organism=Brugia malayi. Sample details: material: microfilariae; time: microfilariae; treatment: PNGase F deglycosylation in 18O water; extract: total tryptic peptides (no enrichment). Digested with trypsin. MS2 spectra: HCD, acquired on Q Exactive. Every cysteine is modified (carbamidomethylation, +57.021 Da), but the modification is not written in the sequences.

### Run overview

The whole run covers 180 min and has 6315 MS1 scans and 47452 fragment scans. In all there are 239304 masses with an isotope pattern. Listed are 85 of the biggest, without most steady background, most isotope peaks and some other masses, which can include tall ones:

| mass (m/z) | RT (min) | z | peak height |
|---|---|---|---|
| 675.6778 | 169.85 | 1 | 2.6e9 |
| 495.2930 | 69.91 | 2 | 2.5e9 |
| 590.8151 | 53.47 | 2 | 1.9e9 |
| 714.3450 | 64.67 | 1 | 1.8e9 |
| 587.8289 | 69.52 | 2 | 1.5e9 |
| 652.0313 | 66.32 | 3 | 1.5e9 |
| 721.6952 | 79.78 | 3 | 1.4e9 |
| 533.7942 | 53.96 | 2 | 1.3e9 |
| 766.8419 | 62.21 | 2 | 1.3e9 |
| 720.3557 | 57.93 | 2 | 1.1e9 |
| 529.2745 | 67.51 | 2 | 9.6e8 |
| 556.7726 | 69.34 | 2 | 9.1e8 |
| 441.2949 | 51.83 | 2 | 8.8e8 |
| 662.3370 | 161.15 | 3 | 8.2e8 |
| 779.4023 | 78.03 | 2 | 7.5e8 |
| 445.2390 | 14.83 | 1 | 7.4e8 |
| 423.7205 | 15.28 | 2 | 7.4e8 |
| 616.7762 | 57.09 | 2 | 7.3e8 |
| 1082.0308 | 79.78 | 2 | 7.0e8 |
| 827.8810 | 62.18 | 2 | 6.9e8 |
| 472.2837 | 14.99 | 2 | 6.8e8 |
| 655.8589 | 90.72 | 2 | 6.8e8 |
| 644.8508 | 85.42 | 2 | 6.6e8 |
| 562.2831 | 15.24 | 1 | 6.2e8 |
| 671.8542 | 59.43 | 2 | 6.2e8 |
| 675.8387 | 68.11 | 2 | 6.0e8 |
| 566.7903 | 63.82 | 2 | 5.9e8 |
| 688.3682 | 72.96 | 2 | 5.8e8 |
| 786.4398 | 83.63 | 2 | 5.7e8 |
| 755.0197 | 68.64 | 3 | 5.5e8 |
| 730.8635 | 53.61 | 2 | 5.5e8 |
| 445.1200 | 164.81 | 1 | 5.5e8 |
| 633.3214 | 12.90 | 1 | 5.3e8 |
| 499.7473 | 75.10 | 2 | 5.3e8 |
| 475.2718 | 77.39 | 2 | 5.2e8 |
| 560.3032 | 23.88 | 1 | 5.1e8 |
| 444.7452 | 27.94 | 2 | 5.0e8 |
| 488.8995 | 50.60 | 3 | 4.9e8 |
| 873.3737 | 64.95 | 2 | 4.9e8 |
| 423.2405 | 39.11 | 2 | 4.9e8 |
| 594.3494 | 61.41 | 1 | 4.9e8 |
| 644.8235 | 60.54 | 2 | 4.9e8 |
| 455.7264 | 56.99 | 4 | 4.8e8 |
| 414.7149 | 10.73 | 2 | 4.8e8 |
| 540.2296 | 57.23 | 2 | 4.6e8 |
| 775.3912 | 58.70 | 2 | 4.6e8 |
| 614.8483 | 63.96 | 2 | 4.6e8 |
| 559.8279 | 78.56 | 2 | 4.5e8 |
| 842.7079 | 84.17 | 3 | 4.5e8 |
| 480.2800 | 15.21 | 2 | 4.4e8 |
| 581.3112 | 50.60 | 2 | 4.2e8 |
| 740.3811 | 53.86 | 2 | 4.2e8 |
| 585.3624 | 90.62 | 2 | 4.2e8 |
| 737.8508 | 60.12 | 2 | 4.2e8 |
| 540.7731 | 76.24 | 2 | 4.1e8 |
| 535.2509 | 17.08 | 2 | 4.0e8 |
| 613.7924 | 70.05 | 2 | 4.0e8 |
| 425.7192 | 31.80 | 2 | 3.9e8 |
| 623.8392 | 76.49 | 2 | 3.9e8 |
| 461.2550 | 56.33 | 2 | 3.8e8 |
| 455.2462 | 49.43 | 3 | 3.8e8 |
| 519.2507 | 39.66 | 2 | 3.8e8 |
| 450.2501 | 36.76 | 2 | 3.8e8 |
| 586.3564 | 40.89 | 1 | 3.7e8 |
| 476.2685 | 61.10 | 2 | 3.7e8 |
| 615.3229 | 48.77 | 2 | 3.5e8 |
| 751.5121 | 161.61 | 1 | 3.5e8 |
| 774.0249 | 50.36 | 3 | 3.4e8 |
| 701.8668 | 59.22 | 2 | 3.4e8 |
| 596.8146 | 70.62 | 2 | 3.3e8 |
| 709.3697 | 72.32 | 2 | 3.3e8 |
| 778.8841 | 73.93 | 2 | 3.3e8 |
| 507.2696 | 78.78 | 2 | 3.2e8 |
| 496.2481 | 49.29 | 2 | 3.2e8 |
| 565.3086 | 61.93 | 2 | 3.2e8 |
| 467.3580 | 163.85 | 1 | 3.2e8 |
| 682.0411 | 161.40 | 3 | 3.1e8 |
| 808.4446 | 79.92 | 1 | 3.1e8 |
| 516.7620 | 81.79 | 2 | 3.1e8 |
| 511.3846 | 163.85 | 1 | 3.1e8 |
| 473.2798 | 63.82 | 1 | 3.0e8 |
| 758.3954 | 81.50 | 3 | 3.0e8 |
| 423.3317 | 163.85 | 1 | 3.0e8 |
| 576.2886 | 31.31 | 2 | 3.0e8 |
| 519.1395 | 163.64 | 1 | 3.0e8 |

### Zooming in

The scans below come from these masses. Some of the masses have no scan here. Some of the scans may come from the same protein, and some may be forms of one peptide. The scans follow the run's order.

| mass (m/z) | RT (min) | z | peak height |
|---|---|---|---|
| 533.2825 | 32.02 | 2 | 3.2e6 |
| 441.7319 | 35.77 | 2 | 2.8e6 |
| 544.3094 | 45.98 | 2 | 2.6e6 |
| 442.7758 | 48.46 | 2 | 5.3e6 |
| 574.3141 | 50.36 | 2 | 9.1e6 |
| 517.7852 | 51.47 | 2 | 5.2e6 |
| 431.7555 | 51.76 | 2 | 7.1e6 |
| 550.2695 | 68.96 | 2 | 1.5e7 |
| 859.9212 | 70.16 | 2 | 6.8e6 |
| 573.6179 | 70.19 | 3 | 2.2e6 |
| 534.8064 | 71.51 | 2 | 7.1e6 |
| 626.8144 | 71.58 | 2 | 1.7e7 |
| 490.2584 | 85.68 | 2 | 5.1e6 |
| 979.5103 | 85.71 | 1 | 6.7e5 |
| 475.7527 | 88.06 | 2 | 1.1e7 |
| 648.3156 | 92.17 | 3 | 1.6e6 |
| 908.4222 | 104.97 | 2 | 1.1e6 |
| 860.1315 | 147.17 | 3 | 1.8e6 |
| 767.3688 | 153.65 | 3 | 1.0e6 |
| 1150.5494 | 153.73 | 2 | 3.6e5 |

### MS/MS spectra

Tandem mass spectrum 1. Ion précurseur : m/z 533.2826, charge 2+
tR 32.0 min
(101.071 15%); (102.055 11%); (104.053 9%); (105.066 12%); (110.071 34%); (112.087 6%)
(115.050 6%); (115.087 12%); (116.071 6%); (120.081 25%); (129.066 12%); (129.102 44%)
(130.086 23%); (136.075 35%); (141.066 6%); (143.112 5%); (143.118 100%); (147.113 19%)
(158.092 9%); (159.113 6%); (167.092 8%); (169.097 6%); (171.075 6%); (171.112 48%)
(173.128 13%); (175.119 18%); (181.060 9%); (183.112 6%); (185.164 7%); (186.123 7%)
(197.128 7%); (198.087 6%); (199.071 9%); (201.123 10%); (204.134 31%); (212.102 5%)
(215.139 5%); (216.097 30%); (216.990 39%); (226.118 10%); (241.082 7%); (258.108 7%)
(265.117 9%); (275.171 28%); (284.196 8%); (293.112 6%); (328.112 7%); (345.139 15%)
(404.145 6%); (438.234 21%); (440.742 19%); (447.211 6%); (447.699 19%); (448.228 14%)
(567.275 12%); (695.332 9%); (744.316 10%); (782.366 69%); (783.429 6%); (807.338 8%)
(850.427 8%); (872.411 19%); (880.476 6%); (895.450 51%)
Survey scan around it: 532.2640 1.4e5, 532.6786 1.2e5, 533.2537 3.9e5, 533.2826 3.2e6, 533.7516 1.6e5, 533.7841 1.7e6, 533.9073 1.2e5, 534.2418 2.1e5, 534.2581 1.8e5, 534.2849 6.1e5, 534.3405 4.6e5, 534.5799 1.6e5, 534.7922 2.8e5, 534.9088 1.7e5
Leading candidate: AVISQEYAGK, probability 99%
Protein: Bm13793 (Bm13793, A0A0H5S100)
Fragment matches:
imm Q 101.071
imm E 102.055
AG internal 129.066
y1-H2O 129.102
y1-NH3 130.086
imm Y 136.075
a2 143.118
y1 147.113
b2 171.112
IS-CO internal 173.128
IS-H2O internal 183.112
y2-H2O 186.123
SQ-H2O internal 198.087
IS internal 201.123
y2 204.134
SQ internal 216.097
QE internal 258.108
EY-CO internal 265.117
y3 275.171
b3 284.196
EY internal 293.112
SQE internal 345.139
y4 438.234
y8^2 448.228
y5 567.275
y6 695.332
y7 782.366
y8 895.450

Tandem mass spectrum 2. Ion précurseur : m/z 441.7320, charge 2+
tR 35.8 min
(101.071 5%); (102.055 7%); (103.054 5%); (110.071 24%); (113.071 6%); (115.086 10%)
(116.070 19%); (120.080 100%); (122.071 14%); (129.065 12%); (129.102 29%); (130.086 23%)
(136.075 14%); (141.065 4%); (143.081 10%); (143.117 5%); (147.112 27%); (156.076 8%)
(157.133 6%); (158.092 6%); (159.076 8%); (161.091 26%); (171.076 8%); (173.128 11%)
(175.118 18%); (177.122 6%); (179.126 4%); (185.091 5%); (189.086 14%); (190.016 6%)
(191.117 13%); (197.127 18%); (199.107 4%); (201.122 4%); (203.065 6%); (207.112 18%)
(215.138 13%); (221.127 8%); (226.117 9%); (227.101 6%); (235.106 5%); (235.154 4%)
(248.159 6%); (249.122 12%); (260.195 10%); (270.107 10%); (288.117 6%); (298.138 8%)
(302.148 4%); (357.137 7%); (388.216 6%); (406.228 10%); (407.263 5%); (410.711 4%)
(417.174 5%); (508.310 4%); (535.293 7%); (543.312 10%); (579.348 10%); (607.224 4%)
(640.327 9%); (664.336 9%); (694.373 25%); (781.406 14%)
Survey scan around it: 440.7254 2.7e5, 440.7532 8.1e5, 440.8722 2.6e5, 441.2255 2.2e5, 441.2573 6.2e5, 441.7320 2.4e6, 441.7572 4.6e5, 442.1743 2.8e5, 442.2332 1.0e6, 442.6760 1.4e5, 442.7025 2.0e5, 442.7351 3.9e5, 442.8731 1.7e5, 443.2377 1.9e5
Leading candidate: TSDATFLK, probability 99%
Protein: Ubiquitin carboxyl-terminal hydrolase (Bm13846, A0A0H5S0S1)
Fragment matches:
imm F 120.080
y1-H2O 129.102
y1-NH3 130.086
y1 147.112
a2 161.091
b2-H2O 171.076
b2 189.086
y2 260.195
DAT-H2O internal 270.107
DAT internal 288.117
b4-H2O 357.137
y3 407.263
y4 508.310
y5 579.348
y6 694.373
y7 781.406

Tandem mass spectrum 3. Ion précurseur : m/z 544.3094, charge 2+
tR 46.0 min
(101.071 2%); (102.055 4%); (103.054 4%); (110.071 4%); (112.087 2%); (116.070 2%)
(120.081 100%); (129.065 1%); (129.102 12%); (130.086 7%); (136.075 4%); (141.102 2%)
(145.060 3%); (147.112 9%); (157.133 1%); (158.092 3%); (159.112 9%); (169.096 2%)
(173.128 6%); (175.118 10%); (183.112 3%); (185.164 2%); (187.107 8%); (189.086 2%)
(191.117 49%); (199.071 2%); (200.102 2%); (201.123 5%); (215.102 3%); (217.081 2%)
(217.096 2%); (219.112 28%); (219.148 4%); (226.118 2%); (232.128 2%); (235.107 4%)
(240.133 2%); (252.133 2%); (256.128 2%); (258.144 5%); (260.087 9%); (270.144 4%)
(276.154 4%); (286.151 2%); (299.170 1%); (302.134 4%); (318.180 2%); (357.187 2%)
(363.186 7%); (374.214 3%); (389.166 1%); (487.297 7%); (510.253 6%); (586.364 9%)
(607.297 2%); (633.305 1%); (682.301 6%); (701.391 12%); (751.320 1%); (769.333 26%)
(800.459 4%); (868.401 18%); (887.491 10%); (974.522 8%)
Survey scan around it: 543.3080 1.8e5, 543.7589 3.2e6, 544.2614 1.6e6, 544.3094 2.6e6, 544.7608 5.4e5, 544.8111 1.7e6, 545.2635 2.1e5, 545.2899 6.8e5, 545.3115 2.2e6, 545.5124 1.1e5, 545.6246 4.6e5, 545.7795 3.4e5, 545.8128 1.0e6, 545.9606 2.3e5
Leading candidate: ISSVDVIAQR, probability 99%
Protein: Bm13793 (Bm13793, A0A0H5S100)
Fragment matches:
imm Q 101.071
imm R-NH3 112.087
y1-NH3 158.092
a2 173.128
y1 175.118
b2-H2O 183.112
b2 201.123
b3-H2O 270.144
y2-NH3 286.151
y3-NH3 357.187
y3 374.214
y4 487.297
y5 586.364
y6 701.391
y7 800.459
y8 887.491
y9 974.522
Apparently also in the isolation window: AFVSGDFSEK, 2+, precursor 543.76. Ions: y1 147.112, b2 219.112, y2 276.154, b3 318.180, y3 363.186, y4 510.253, y6 682.301, y7 769.333, y8 868.401

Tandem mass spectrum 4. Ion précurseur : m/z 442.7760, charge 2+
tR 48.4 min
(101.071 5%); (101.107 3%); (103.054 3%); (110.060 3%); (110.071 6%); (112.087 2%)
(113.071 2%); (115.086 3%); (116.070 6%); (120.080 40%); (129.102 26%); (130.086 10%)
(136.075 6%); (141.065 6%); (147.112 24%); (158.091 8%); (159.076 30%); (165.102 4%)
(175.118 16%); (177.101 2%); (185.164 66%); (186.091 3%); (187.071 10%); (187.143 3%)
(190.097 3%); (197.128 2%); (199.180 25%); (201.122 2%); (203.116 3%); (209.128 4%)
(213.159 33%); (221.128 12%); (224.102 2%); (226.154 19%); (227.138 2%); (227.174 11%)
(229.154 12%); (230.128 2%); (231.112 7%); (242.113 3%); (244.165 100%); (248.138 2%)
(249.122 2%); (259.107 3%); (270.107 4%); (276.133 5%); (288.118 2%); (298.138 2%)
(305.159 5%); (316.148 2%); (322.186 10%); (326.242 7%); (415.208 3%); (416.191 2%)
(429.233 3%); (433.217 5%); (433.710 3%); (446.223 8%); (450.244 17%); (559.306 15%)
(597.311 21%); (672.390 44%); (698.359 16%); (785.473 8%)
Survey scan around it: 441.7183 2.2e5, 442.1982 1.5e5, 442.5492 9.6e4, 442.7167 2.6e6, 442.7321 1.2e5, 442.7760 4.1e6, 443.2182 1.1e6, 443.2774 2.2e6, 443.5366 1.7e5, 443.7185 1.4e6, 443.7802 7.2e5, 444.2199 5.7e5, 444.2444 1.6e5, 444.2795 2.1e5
Leading candidate: VLLISDPK, probability 99%
Protein: Bm13793 (Bm13793, A0A0H5S100)
Fragment matches:
imm K 101.107
y1-H2O 129.102
y1-NH3 130.086
y1 147.112
a2 185.164
LL-CO internal 199.180
IS internal 201.122
b2 213.159
y2-H2O 226.154
y2-NH3 227.138
LL internal 227.174
y2 244.165
ISD-H2O internal 298.138
ISD internal 316.148
b3 326.242
LISD internal 429.233
y4 446.223
y5 559.306
y6 672.390
y7 785.473

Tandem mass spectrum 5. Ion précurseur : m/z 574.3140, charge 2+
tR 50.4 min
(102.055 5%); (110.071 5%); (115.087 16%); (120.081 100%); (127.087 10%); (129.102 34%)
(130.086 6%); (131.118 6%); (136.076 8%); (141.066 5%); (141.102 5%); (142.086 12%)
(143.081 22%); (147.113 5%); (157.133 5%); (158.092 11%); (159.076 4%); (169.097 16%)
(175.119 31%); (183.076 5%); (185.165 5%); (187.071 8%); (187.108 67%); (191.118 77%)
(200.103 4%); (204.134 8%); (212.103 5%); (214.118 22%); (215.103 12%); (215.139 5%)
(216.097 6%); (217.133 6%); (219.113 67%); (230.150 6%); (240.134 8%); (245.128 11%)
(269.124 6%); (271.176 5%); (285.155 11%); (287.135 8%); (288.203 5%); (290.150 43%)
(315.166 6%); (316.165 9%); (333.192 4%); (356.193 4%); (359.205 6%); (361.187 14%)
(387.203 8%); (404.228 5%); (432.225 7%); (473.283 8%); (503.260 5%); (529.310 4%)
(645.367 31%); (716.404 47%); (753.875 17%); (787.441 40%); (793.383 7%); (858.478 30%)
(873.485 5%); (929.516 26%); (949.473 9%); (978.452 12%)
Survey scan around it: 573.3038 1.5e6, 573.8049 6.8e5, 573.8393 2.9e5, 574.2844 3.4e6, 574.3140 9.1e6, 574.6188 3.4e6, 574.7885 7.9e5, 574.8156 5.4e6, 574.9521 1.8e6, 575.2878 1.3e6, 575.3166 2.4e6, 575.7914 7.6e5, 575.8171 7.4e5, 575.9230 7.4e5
Leading candidate: AFAAAAATNALR, probability 99%
Protein: Bm6386, isoform a (bma-npp-25, A0A0H5SA78)
Fragment matches:
AA-CO internal 115.087
imm F 120.081
AA internal 143.081
y1-NH3 158.092
y1 175.119
a2 191.118
AAA internal 214.118
TN internal 216.097
b2 219.113
ATN-H2O internal 269.124
y2-NH3 271.176
AAAA internal 285.155
ATN internal 287.135
y2 288.203
b3 290.150
AAAT internal 315.166
a4 333.192
b4 361.187
a5 404.228
b5 432.225
y4 473.283
b6 503.260
y6 645.367
y7 716.404
y8 787.441
y9 858.478
y10 929.516

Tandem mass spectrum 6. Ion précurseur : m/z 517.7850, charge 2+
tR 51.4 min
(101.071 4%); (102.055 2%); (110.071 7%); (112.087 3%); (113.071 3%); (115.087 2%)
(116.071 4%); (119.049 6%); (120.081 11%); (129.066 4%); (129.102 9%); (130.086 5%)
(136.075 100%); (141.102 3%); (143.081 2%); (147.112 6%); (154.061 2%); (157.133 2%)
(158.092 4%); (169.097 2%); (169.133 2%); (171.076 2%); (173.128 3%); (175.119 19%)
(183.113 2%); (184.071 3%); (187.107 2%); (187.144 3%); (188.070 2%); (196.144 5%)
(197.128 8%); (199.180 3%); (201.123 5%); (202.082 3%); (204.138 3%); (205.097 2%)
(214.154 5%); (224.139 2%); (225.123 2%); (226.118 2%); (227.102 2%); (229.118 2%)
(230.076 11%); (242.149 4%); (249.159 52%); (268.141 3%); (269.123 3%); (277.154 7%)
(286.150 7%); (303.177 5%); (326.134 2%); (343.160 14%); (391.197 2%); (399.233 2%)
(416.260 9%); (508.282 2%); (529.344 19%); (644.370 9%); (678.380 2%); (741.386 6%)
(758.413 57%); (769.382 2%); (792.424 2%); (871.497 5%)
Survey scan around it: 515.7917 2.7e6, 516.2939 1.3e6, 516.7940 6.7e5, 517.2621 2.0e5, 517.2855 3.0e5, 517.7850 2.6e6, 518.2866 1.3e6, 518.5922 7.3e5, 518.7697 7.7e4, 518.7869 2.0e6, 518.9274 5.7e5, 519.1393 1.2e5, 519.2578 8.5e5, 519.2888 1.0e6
Leading candidate: YINDLIQR, probability 99%
Protein: Bm13793 (Bm13793, A0A0H5S100)
Fragment matches:
imm Q 101.071
imm R-NH3 112.087
imm Y 136.075
y1-NH3 158.092
y1 175.119
DL-CO internal 201.123
ND-CO internal 202.082
IQ-CO internal 214.154
DL internal 229.118
ND internal 230.076
IQ internal 242.149
a2 249.159
b2 277.154
y2-NH3 286.150
y2 303.177
IND internal 343.160
b3 391.197
y3-NH3 399.233
y3 416.260
y4 529.344
y5 644.370
y6-NH3 741.386
y6 758.413
y7 871.497

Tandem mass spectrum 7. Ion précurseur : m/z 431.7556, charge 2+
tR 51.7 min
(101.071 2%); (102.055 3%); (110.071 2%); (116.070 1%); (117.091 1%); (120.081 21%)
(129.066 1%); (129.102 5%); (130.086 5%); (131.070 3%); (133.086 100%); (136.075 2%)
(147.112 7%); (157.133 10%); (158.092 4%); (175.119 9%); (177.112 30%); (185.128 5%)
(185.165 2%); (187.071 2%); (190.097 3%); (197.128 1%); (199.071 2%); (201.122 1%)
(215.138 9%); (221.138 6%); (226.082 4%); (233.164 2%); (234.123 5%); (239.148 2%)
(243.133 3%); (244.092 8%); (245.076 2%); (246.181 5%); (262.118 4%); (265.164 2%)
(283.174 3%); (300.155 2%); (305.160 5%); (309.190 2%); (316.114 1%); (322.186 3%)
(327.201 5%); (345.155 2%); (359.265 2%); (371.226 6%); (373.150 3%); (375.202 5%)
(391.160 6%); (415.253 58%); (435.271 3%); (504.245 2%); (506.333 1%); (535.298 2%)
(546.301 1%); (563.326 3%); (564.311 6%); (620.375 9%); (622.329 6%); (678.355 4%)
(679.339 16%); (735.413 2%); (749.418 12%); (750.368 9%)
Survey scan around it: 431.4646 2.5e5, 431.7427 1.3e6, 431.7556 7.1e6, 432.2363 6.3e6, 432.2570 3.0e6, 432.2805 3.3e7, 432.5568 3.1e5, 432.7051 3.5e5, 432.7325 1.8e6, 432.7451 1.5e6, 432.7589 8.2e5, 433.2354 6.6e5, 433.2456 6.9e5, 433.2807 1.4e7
Leading candidate: IENFLVK, probability 99%
Protein: Bm13793 (Bm13793, A0A0H5S100)
Fragment matches:
imm E 102.055
imm F 120.081
y1-H2O 129.102
y1-NH3 130.086
y1 147.112
a2 215.138
b2 243.133
y2 246.181
y3 359.265
b4 504.245
y4 506.333
y5 620.375
y6 749.418

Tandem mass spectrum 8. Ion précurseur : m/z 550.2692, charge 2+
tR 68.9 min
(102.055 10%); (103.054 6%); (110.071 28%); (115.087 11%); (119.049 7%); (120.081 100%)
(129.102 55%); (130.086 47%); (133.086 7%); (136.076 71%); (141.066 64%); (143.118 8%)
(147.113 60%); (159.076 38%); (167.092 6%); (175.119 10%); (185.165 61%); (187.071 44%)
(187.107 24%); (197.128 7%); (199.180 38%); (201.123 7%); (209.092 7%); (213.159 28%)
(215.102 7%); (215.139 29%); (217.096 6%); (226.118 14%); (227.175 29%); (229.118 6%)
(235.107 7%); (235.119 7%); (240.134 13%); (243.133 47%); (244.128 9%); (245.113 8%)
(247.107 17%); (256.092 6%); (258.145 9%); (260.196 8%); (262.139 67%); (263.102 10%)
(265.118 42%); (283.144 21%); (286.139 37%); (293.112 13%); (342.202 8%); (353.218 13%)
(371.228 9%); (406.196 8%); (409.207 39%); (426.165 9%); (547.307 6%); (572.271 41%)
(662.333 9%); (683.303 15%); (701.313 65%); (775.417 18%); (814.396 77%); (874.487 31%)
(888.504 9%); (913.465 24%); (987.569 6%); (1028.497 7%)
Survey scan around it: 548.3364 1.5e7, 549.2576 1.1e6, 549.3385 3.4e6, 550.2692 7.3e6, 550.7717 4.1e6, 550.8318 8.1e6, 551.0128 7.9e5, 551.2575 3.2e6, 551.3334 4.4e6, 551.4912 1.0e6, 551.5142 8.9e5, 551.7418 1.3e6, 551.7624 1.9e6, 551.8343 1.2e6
Leading candidate: ADVIEYFDK, probability 99%
Protein: Bm13793 (Bm13793, A0A0H5S100)
Fragment matches:
imm E 102.055
imm F 120.081
y1-H2O 129.102
y1-NH3 130.086
imm Y 136.076
y1 147.113
a2 159.076
VI-CO internal 185.165
b2 187.071
DV-CO internal 187.107
VI internal 213.159
DV internal 215.102
IE-CO internal 215.139
FD-CO internal 235.107
IE internal 243.133
y2-H2O 244.128
y2-NH3 245.113
a3 258.145
y2 262.139
FD internal 263.102
EY-CO internal 265.118
b3 286.139
EY internal 293.112
VIE internal 342.202
IEY internal 406.196
y3 409.207
YFD internal 426.165
y4 572.271
y5-H2O 683.303
y5 701.313
y6 814.396
y7 913.465
y8 1028.497
Apparently also in the isolation window: ILVLDSAEIK, 2+, precursor 550.83. Ions: b2 227.175, y2 260.196, y5 547.307, y6 662.333, y7 775.417, y8 874.487, y9 987.569

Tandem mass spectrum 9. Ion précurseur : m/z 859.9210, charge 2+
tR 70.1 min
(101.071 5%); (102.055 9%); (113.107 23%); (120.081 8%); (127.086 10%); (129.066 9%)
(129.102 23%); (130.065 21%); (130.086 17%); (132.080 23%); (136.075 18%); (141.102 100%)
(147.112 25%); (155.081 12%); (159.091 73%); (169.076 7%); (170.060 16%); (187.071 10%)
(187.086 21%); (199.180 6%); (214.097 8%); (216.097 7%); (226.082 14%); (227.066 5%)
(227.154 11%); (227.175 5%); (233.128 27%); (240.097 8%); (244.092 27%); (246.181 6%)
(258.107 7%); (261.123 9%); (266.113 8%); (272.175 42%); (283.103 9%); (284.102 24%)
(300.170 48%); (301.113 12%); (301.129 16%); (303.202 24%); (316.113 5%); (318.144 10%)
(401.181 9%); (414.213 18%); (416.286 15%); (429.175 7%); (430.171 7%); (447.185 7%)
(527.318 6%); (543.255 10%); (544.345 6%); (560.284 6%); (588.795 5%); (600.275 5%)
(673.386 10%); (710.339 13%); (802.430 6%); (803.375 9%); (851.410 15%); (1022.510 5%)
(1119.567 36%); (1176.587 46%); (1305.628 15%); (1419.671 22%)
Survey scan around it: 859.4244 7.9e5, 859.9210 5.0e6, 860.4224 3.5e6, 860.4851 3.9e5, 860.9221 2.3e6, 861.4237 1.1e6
Leading candidate: IWNEGPYGEEQLGVK, probability 99%
Protein: Bm13793 (Bm13793, A0A0H5S100)
Fragment matches:
imm Q 101.071
imm E 102.055
GP-CO internal 127.086
y1-H2O 129.102
y1-NH3 130.086
imm Y 136.075
y1 147.112
GP internal 155.081
imm W 159.091
EG internal 187.071
NE-CO internal 216.097
NE-H2O internal 226.082
PY-CO internal 233.128
EQ-H2O internal 240.097
NE internal 244.092
y2 246.181
EQ internal 258.107
PY internal 261.123
a2 272.175
NEG-H2O internal 283.103
b2 300.170
NEG internal 301.113
WN internal 301.129
y3 303.202
GEE internal 316.113
GPY internal 318.144
b3 414.213
y4 416.286
WNE internal 430.171
EGPY internal 447.185
y5-NH3 527.318
b4 543.255
y5 544.345
y10^2 560.284
y11^2 588.795
b5 600.275
y6 673.386
y13^2 710.339
y7 802.430
y14^2 803.375
prec-NH3^2 851.410
y9 1022.510
y10 1119.567
y11 1176.587
y12 1305.628
y13 1419.671

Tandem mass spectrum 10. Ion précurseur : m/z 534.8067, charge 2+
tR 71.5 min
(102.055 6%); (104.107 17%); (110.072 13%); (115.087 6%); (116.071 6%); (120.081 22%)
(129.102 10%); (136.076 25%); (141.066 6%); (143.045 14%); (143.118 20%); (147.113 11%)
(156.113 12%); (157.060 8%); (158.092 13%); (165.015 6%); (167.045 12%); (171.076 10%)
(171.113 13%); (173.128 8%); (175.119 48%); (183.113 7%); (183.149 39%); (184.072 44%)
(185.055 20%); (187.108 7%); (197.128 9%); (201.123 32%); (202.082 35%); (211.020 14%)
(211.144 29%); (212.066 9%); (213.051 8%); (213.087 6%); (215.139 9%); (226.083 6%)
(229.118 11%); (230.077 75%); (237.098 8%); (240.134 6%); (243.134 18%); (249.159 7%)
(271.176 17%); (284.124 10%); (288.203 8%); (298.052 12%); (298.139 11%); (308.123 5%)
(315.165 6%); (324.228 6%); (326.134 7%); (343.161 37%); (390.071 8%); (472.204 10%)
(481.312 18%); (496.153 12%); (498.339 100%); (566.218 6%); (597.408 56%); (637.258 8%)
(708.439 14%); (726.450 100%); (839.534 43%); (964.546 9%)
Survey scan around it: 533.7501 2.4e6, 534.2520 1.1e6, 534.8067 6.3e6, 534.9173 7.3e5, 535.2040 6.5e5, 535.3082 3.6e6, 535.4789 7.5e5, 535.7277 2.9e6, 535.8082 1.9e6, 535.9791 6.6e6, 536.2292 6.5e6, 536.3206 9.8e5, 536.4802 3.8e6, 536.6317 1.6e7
Leading candidate: NDIEVPILR, probability 99%
Protein: Bm13793 (Bm13793, A0A0H5S100)
Fragment matches:
imm E 102.055
y1-NH3 158.092
y1 175.119
PI-CO internal 183.149
VP internal 197.128
DI-CO internal 201.123
a2 202.082
PI internal 211.144
b2-H2O 212.066
b2-NH3 213.051
IE-CO internal 215.139
DI internal 229.118
b2 230.077
IE internal 243.134
y2-NH3 271.176
y2 288.203
a3 315.165
PIL internal 324.228
b3-NH3 326.134
b3 343.161
b4 472.204
y4-NH3 481.312
y4 498.339
y5 597.408
y6-H2O 708.439
y6 726.450
y7 839.534

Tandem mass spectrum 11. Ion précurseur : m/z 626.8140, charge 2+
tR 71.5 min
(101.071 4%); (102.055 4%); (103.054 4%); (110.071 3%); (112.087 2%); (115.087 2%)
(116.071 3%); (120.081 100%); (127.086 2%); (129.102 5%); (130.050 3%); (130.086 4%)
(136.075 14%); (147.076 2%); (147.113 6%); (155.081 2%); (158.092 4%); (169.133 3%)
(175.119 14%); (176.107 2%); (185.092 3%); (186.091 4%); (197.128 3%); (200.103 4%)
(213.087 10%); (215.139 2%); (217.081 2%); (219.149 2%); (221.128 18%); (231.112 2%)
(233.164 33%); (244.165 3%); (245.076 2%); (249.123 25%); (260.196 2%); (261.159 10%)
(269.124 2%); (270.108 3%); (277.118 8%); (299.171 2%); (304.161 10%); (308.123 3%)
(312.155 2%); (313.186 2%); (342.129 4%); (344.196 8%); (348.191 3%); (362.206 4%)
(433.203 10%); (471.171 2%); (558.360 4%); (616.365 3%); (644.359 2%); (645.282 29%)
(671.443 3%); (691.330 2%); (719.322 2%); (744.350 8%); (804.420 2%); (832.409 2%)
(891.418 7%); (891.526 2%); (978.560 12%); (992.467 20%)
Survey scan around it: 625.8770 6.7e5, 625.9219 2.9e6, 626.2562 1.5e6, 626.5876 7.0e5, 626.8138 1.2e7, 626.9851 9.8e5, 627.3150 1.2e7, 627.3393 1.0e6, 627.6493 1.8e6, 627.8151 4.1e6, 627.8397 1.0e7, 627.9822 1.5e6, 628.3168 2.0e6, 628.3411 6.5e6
Leading candidate: FITFVPDEER, probability 99%
Protein: Bm13793 (Bm13793, A0A0H5S100)
Fragment matches:
imm E 102.055
imm R-NH3 112.087
imm F 120.081
y1-NH3 158.092
VP-CO internal 169.133
y1 175.119
PD-CO internal 185.092
VP internal 197.128
PD internal 213.087
IT internal 215.139
DE-CO internal 217.081
TF-CO internal 221.128
TF-H2O internal 231.112
a2 233.164
DE internal 245.076
TF internal 249.123
b2 261.159
y2 304.161
VPD internal 312.155
PDE internal 342.129
b3-H2O 344.196
TFV internal 348.191
b3 362.206
y3 433.203
PDEE internal 471.171
y5 645.282
y6 744.350
y7 891.418
y8 992.467

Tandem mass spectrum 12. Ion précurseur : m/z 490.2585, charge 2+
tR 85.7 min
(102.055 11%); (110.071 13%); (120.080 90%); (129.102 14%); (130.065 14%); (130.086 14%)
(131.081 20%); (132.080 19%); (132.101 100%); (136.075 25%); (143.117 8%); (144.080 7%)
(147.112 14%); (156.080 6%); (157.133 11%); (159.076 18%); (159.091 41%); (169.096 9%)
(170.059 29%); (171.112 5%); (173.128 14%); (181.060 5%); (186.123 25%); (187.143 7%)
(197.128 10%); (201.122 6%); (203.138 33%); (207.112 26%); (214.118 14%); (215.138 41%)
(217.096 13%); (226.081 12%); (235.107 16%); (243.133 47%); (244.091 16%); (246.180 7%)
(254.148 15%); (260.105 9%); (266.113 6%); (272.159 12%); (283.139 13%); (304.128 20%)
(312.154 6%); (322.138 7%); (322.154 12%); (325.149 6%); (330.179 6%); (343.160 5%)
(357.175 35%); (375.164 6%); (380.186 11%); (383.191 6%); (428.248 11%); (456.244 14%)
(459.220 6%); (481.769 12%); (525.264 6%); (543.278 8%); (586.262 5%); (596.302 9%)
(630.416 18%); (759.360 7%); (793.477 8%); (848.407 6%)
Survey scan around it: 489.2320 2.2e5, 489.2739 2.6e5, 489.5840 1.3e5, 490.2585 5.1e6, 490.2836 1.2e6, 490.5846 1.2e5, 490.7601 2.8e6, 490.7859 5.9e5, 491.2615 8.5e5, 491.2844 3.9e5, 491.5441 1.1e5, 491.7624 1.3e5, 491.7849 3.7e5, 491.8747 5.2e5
Leading candidate: LENVSFSAL, probability 99%
Protein: Ubiquitin carboxyl-terminal hydrolase (Bm13846, A0A0H5S0S1)
Fragment matches:
imm E 102.055
imm F 120.080
y1 132.101
y2 203.138
a2 215.138
b2 243.133
y3-H2O 272.159
SFS-H2O internal 304.128
SFS internal 322.138
ENV-H2O internal 325.149
ENV internal 343.160
b3 357.175
a4 428.248
b4 456.244
b5-H2O 525.264
b5 543.278
b7-H2O 759.360
b8 848.407

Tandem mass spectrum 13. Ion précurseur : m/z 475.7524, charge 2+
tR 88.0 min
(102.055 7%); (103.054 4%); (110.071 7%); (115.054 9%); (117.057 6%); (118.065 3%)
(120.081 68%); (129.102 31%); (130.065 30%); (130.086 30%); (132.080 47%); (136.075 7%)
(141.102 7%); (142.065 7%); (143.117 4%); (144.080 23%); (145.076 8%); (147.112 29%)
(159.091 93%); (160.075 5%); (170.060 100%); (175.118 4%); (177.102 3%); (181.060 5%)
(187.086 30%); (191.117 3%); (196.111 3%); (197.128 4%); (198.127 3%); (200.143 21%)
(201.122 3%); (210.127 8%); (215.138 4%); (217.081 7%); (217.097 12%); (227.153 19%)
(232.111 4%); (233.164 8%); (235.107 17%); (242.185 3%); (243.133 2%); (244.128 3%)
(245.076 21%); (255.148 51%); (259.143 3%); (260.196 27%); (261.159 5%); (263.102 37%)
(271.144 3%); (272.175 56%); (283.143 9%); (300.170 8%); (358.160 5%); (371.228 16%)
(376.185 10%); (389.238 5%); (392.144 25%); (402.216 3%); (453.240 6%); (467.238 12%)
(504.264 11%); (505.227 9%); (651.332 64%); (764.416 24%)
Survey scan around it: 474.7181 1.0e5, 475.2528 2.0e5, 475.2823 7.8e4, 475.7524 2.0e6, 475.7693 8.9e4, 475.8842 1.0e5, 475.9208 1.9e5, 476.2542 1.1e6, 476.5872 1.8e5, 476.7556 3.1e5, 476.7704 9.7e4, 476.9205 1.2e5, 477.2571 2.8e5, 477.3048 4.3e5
Leading candidate: WIFDELK, probability 99%
Protein: Bm13793 (Bm13793, A0A0H5S100)
Fragment matches:
imm E 102.055
imm F 120.081
y1-H2O 129.102
y1-NH3 130.086
y1 147.112
imm W 159.091
EL-CO internal 215.138
DE-CO internal 217.081
IF-CO internal 233.164
FD-CO internal 235.107
y2-H2O 242.185
EL internal 243.133
DE internal 245.076
y2 260.196
IF internal 261.159
FD internal 263.102
a2 272.175
b2 300.170
DEL internal 358.160
y3-H2O 371.228
IFD internal 376.185
y3 389.238
FDE internal 392.144
prec-NH3^2 467.238
y4 504.264
IFDE internal 505.227
y5 651.332
y6 764.416

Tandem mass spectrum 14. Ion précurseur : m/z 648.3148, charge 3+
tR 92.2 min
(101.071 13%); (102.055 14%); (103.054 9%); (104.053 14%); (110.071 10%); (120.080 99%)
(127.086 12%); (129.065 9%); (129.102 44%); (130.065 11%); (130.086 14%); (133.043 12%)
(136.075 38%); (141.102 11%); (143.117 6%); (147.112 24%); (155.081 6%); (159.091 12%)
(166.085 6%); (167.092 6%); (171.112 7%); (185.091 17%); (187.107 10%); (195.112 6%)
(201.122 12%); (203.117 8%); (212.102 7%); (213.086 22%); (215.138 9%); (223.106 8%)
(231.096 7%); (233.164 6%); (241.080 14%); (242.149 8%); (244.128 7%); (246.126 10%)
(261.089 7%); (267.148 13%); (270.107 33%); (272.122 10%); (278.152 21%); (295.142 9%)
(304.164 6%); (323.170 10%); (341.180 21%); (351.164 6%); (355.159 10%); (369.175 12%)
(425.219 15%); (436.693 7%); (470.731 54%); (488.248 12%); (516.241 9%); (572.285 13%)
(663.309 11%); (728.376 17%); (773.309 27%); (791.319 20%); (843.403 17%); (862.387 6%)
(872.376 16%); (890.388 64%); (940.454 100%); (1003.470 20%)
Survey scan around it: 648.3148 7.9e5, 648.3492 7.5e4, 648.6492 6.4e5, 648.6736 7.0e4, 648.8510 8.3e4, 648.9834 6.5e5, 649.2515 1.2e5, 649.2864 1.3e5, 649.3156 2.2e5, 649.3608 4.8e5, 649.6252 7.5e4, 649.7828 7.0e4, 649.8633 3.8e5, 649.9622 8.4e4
Leading candidate: KMEEEGSVIPDGVFFMK, probability 99%
Protein: Ubiquitin carboxyl-terminal hydrolase (Bm13846, A0A0H5S0S1)
Fragment matches:
imm E 102.055
imm M 104.053
imm F 120.080
y1-H2O 129.102
y1-NH3 130.086
y1 147.112
PD-CO internal 185.091
SV internal 187.107
PD internal 213.086
GSV internal 244.128
ME internal 261.089
FF-CO internal 267.148
PDG internal 270.107
DGV internal 272.122
y2 278.152
FF internal 295.142
GVF internal 304.164
PDGV internal 369.175
y3 425.219
b8-H2O^2 436.693
y8^2 470.731
PDGVF internal 516.241
y4 572.285
PDGVFF internal 663.309
y6 728.376
b7-H2O 773.309
b7 791.319
y7 843.403
a8 862.387
b8-H2O 872.376
b8 890.388
y8 940.454
b9 1003.470

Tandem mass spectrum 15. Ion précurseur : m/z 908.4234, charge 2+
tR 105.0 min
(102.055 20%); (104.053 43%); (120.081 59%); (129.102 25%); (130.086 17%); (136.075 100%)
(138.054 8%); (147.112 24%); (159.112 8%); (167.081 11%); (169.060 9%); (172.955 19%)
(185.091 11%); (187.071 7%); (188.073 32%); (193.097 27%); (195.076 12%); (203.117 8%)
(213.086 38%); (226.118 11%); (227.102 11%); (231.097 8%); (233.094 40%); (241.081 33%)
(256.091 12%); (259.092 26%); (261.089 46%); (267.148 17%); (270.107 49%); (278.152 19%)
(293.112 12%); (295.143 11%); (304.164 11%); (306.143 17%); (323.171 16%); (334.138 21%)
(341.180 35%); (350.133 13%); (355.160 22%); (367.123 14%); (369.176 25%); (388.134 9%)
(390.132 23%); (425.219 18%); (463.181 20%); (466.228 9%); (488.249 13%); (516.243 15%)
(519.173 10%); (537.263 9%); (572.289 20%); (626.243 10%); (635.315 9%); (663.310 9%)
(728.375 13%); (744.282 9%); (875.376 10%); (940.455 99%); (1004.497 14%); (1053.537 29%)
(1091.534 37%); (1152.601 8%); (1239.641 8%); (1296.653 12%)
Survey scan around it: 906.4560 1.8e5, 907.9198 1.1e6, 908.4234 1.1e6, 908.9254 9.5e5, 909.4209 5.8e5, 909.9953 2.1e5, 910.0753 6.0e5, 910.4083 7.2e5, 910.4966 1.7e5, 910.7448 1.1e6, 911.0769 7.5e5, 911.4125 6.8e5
Leading candidate: MEEEGSVIPDGVFFMK as its M+1 isotope, probability 99%
Protein: Ubiquitin carboxyl-terminal hydrolase (Bm13846, A0A0H5S0S1)
Fragment matches:
imm E 102.055
imm M 104.053
imm F 120.081
y1-H2O 129.102
y1-NH3 130.086
y1 147.112
a2 233.094
b2 261.089
PDG internal 270.107
y2 278.152
GVF internal 304.164
PDGV internal 369.176
EEE internal 388.134
b3 390.132
y3 425.219
PDGVF internal 516.243
b4 519.173
y4 572.289
PDGVFF internal 663.310
y6 728.375
b7-H2O 744.282
b8 875.376
y8 940.455
y9 1053.537
y10 1152.601
y11 1239.641
y12 1296.653

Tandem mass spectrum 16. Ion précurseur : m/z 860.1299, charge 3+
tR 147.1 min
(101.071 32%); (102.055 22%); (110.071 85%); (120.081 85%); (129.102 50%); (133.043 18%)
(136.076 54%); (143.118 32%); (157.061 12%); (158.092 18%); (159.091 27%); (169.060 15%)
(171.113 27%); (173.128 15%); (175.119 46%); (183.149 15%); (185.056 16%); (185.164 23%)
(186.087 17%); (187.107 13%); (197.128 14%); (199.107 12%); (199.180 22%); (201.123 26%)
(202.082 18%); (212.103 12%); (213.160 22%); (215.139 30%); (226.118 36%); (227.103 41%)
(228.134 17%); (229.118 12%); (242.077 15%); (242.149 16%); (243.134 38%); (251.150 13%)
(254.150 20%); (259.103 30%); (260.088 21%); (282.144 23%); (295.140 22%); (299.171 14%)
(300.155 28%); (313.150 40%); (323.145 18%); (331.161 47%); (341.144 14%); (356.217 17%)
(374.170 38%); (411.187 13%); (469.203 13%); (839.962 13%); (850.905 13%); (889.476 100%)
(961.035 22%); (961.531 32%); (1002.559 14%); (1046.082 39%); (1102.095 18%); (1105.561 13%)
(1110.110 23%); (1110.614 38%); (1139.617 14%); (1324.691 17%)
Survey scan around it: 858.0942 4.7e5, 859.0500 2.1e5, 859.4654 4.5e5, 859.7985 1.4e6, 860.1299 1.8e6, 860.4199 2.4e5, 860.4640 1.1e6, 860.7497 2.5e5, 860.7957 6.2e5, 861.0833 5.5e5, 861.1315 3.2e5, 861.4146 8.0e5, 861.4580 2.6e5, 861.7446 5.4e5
Leading candidate: SN[Deamidated]GVQGIELLIQGQHIPEFIVER as its M+1 isotope, probability 60%; or SNGVQ[Deamidated]GIELLIQGQHIPEFIVER as its M+1 isotope, probability 20%; or SNGVQGIELLIQGQHIPEFIVER as its M+2 isotope, probability 5%
The extra dalton could be deamidation or an isotope peak.
Protein: Bm13793 (Bm13793, A0A0H5S100)
Fragment matches for the leading candidate:
imm Q 101.071
imm E 102.055
imm H 110.071
imm F 120.081
y1-NH3 158.092
y1 175.119
b2-H2O 185.056
b3-H2O 242.077
b3 260.088
GIE-H2O internal 282.144
QGI internal 299.171
GIE internal 300.155
GQH internal 323.145
b4-H2O 341.144
IEL internal 356.217
PEF internal 374.170
b5-H2O 469.203
y14^2 839.962
y7 889.476
y16^2 961.035
y16^2 13C 961.531
y8 1002.559
y18^2 1046.082
y19^2 1110.110
y19^2 13C 1110.614
y9 1139.617
y11 1324.691

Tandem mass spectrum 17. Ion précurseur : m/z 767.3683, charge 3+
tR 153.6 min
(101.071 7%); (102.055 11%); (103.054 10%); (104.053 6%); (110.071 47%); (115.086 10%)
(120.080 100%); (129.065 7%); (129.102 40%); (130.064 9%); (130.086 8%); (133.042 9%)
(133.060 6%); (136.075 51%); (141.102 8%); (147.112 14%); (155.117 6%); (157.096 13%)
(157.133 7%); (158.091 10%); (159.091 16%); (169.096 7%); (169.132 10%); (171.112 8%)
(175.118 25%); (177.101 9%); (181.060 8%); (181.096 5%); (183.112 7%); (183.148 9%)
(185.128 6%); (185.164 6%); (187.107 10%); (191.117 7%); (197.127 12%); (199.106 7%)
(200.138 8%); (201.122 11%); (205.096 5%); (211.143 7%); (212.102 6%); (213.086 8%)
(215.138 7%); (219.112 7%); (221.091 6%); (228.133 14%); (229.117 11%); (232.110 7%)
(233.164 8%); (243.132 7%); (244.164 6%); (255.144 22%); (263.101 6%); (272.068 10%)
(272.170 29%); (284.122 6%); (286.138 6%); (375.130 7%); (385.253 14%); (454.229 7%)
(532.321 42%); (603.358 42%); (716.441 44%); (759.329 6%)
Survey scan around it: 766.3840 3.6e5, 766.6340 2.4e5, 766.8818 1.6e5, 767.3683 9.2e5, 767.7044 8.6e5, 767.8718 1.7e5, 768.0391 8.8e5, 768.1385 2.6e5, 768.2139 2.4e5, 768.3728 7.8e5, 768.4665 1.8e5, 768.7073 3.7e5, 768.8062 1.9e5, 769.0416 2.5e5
Leading candidate: GVECVDVYGFDDDILAFIPR, probability 90%
Protein: Ubiquitin carboxyl-terminal hydrolase (Bm13846, A0A0H5S0S1)
Fragment matches:
imm E 102.055
imm F 120.080
a2 129.102
imm C(cam) 133.042
imm Y 136.075
b2 157.096
LA-CO internal 157.133
y1-NH3 158.091
y1 175.118
GF-CO internal 177.101
IP-CO internal 183.148
LA internal 185.128
AF-CO internal 191.117
VE-CO internal 201.122
GF internal 205.096
IP internal 211.143
AF internal 219.112
YG internal 221.091
VE internal 229.117
y2-NH3 255.144
FD internal 263.101
y2 272.170
b3 286.138
CVD internal 375.130
y3 385.253
y4 532.321
y5 603.358
y6 716.441
b7 759.329

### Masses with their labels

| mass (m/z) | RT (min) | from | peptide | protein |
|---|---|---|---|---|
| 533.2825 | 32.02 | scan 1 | AVISQEYAGK | Bm13793 (A0A0H5S100) |
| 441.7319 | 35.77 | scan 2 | TSDATFLK | Ubiquitin carboxyl-terminal hydrolase (A0A0H5S0S1) |
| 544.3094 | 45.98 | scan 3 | ISSVDVIAQR | Bm13793 (A0A0H5S100) |
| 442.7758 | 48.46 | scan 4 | VLLISDPK | Bm13793 (A0A0H5S100) |
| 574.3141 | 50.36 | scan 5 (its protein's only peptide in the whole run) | AFAAAAATNALR | bma-npp-25 (rests on one peptide) |
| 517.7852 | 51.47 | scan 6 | YINDLIQR | Bm13793 (A0A0H5S100) |
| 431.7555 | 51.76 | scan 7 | IENFLVK | Bm13793 (A0A0H5S100) |
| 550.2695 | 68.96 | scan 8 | ADVIEYFDK | Bm13793 (A0A0H5S100) |
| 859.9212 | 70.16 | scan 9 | IWNEGPYGEEQLGVK | Bm13793 (A0A0H5S100) |
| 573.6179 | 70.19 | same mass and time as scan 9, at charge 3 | IWNEGPYGEEQLGVK | Bm13793 (A0A0H5S100) |
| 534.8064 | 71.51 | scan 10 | NDIEVPILR | Bm13793 (A0A0H5S100) |
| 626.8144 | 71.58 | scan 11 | FITFVPDEER | Bm13793 (A0A0H5S100) |
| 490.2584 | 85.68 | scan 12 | LENVSFSAL | Ubiquitin carboxyl-terminal hydrolase (A0A0H5S0S1) |
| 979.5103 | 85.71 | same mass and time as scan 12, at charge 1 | LENVSFSAL | Ubiquitin carboxyl-terminal hydrolase (A0A0H5S0S1) |
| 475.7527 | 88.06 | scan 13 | WIFDELK | Bm13793 (A0A0H5S100) |
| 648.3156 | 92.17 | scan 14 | KMEEEGSVIPDGVFFMK | Ubiquitin carboxyl-terminal hydrolase (A0A0H5S0S1) |
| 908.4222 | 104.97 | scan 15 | MEEEGSVIPDGVFFMK as its M+1 isotope | Ubiquitin carboxyl-terminal hydrolase (A0A0H5S0S1) |
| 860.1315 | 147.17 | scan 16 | SN[Deamidated]GVQGIELLIQGQHIPEFIVER as its M+1 isotope (uncertain) | Bm13793 (A0A0H5S100) |
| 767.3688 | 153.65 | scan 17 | GVECVDVYGFDDDILAFIPR | Ubiquitin carboxyl-terminal hydrolase (A0A0H5S0S1) |
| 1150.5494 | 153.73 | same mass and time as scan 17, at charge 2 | GVECVDVYGFDDDILAFIPR | Ubiquitin carboxyl-terminal hydrolase (A0A0H5S0S1) |

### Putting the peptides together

- Scans 1, 3, 4, 6, 7, 8, 9, 10, 11, 13 and 16: 11 peptides of Bm13793 (Bm13793, A0A0H5S100). These scans cover residues 56-65, 90-97, 303-317, 425-431, 495-504, 659-676, 858-887, 939-947 and 952-960 of its 1040 residues.
- Scans 2, 12, 14, 15 and 17: 5 peptides of Ubiquitin carboxyl-terminal hydrolase (Bm13846, A0A0H5S0S1). These scans cover residues 29-48, 73-89, 193-200 and 213-221 of its 228 residues.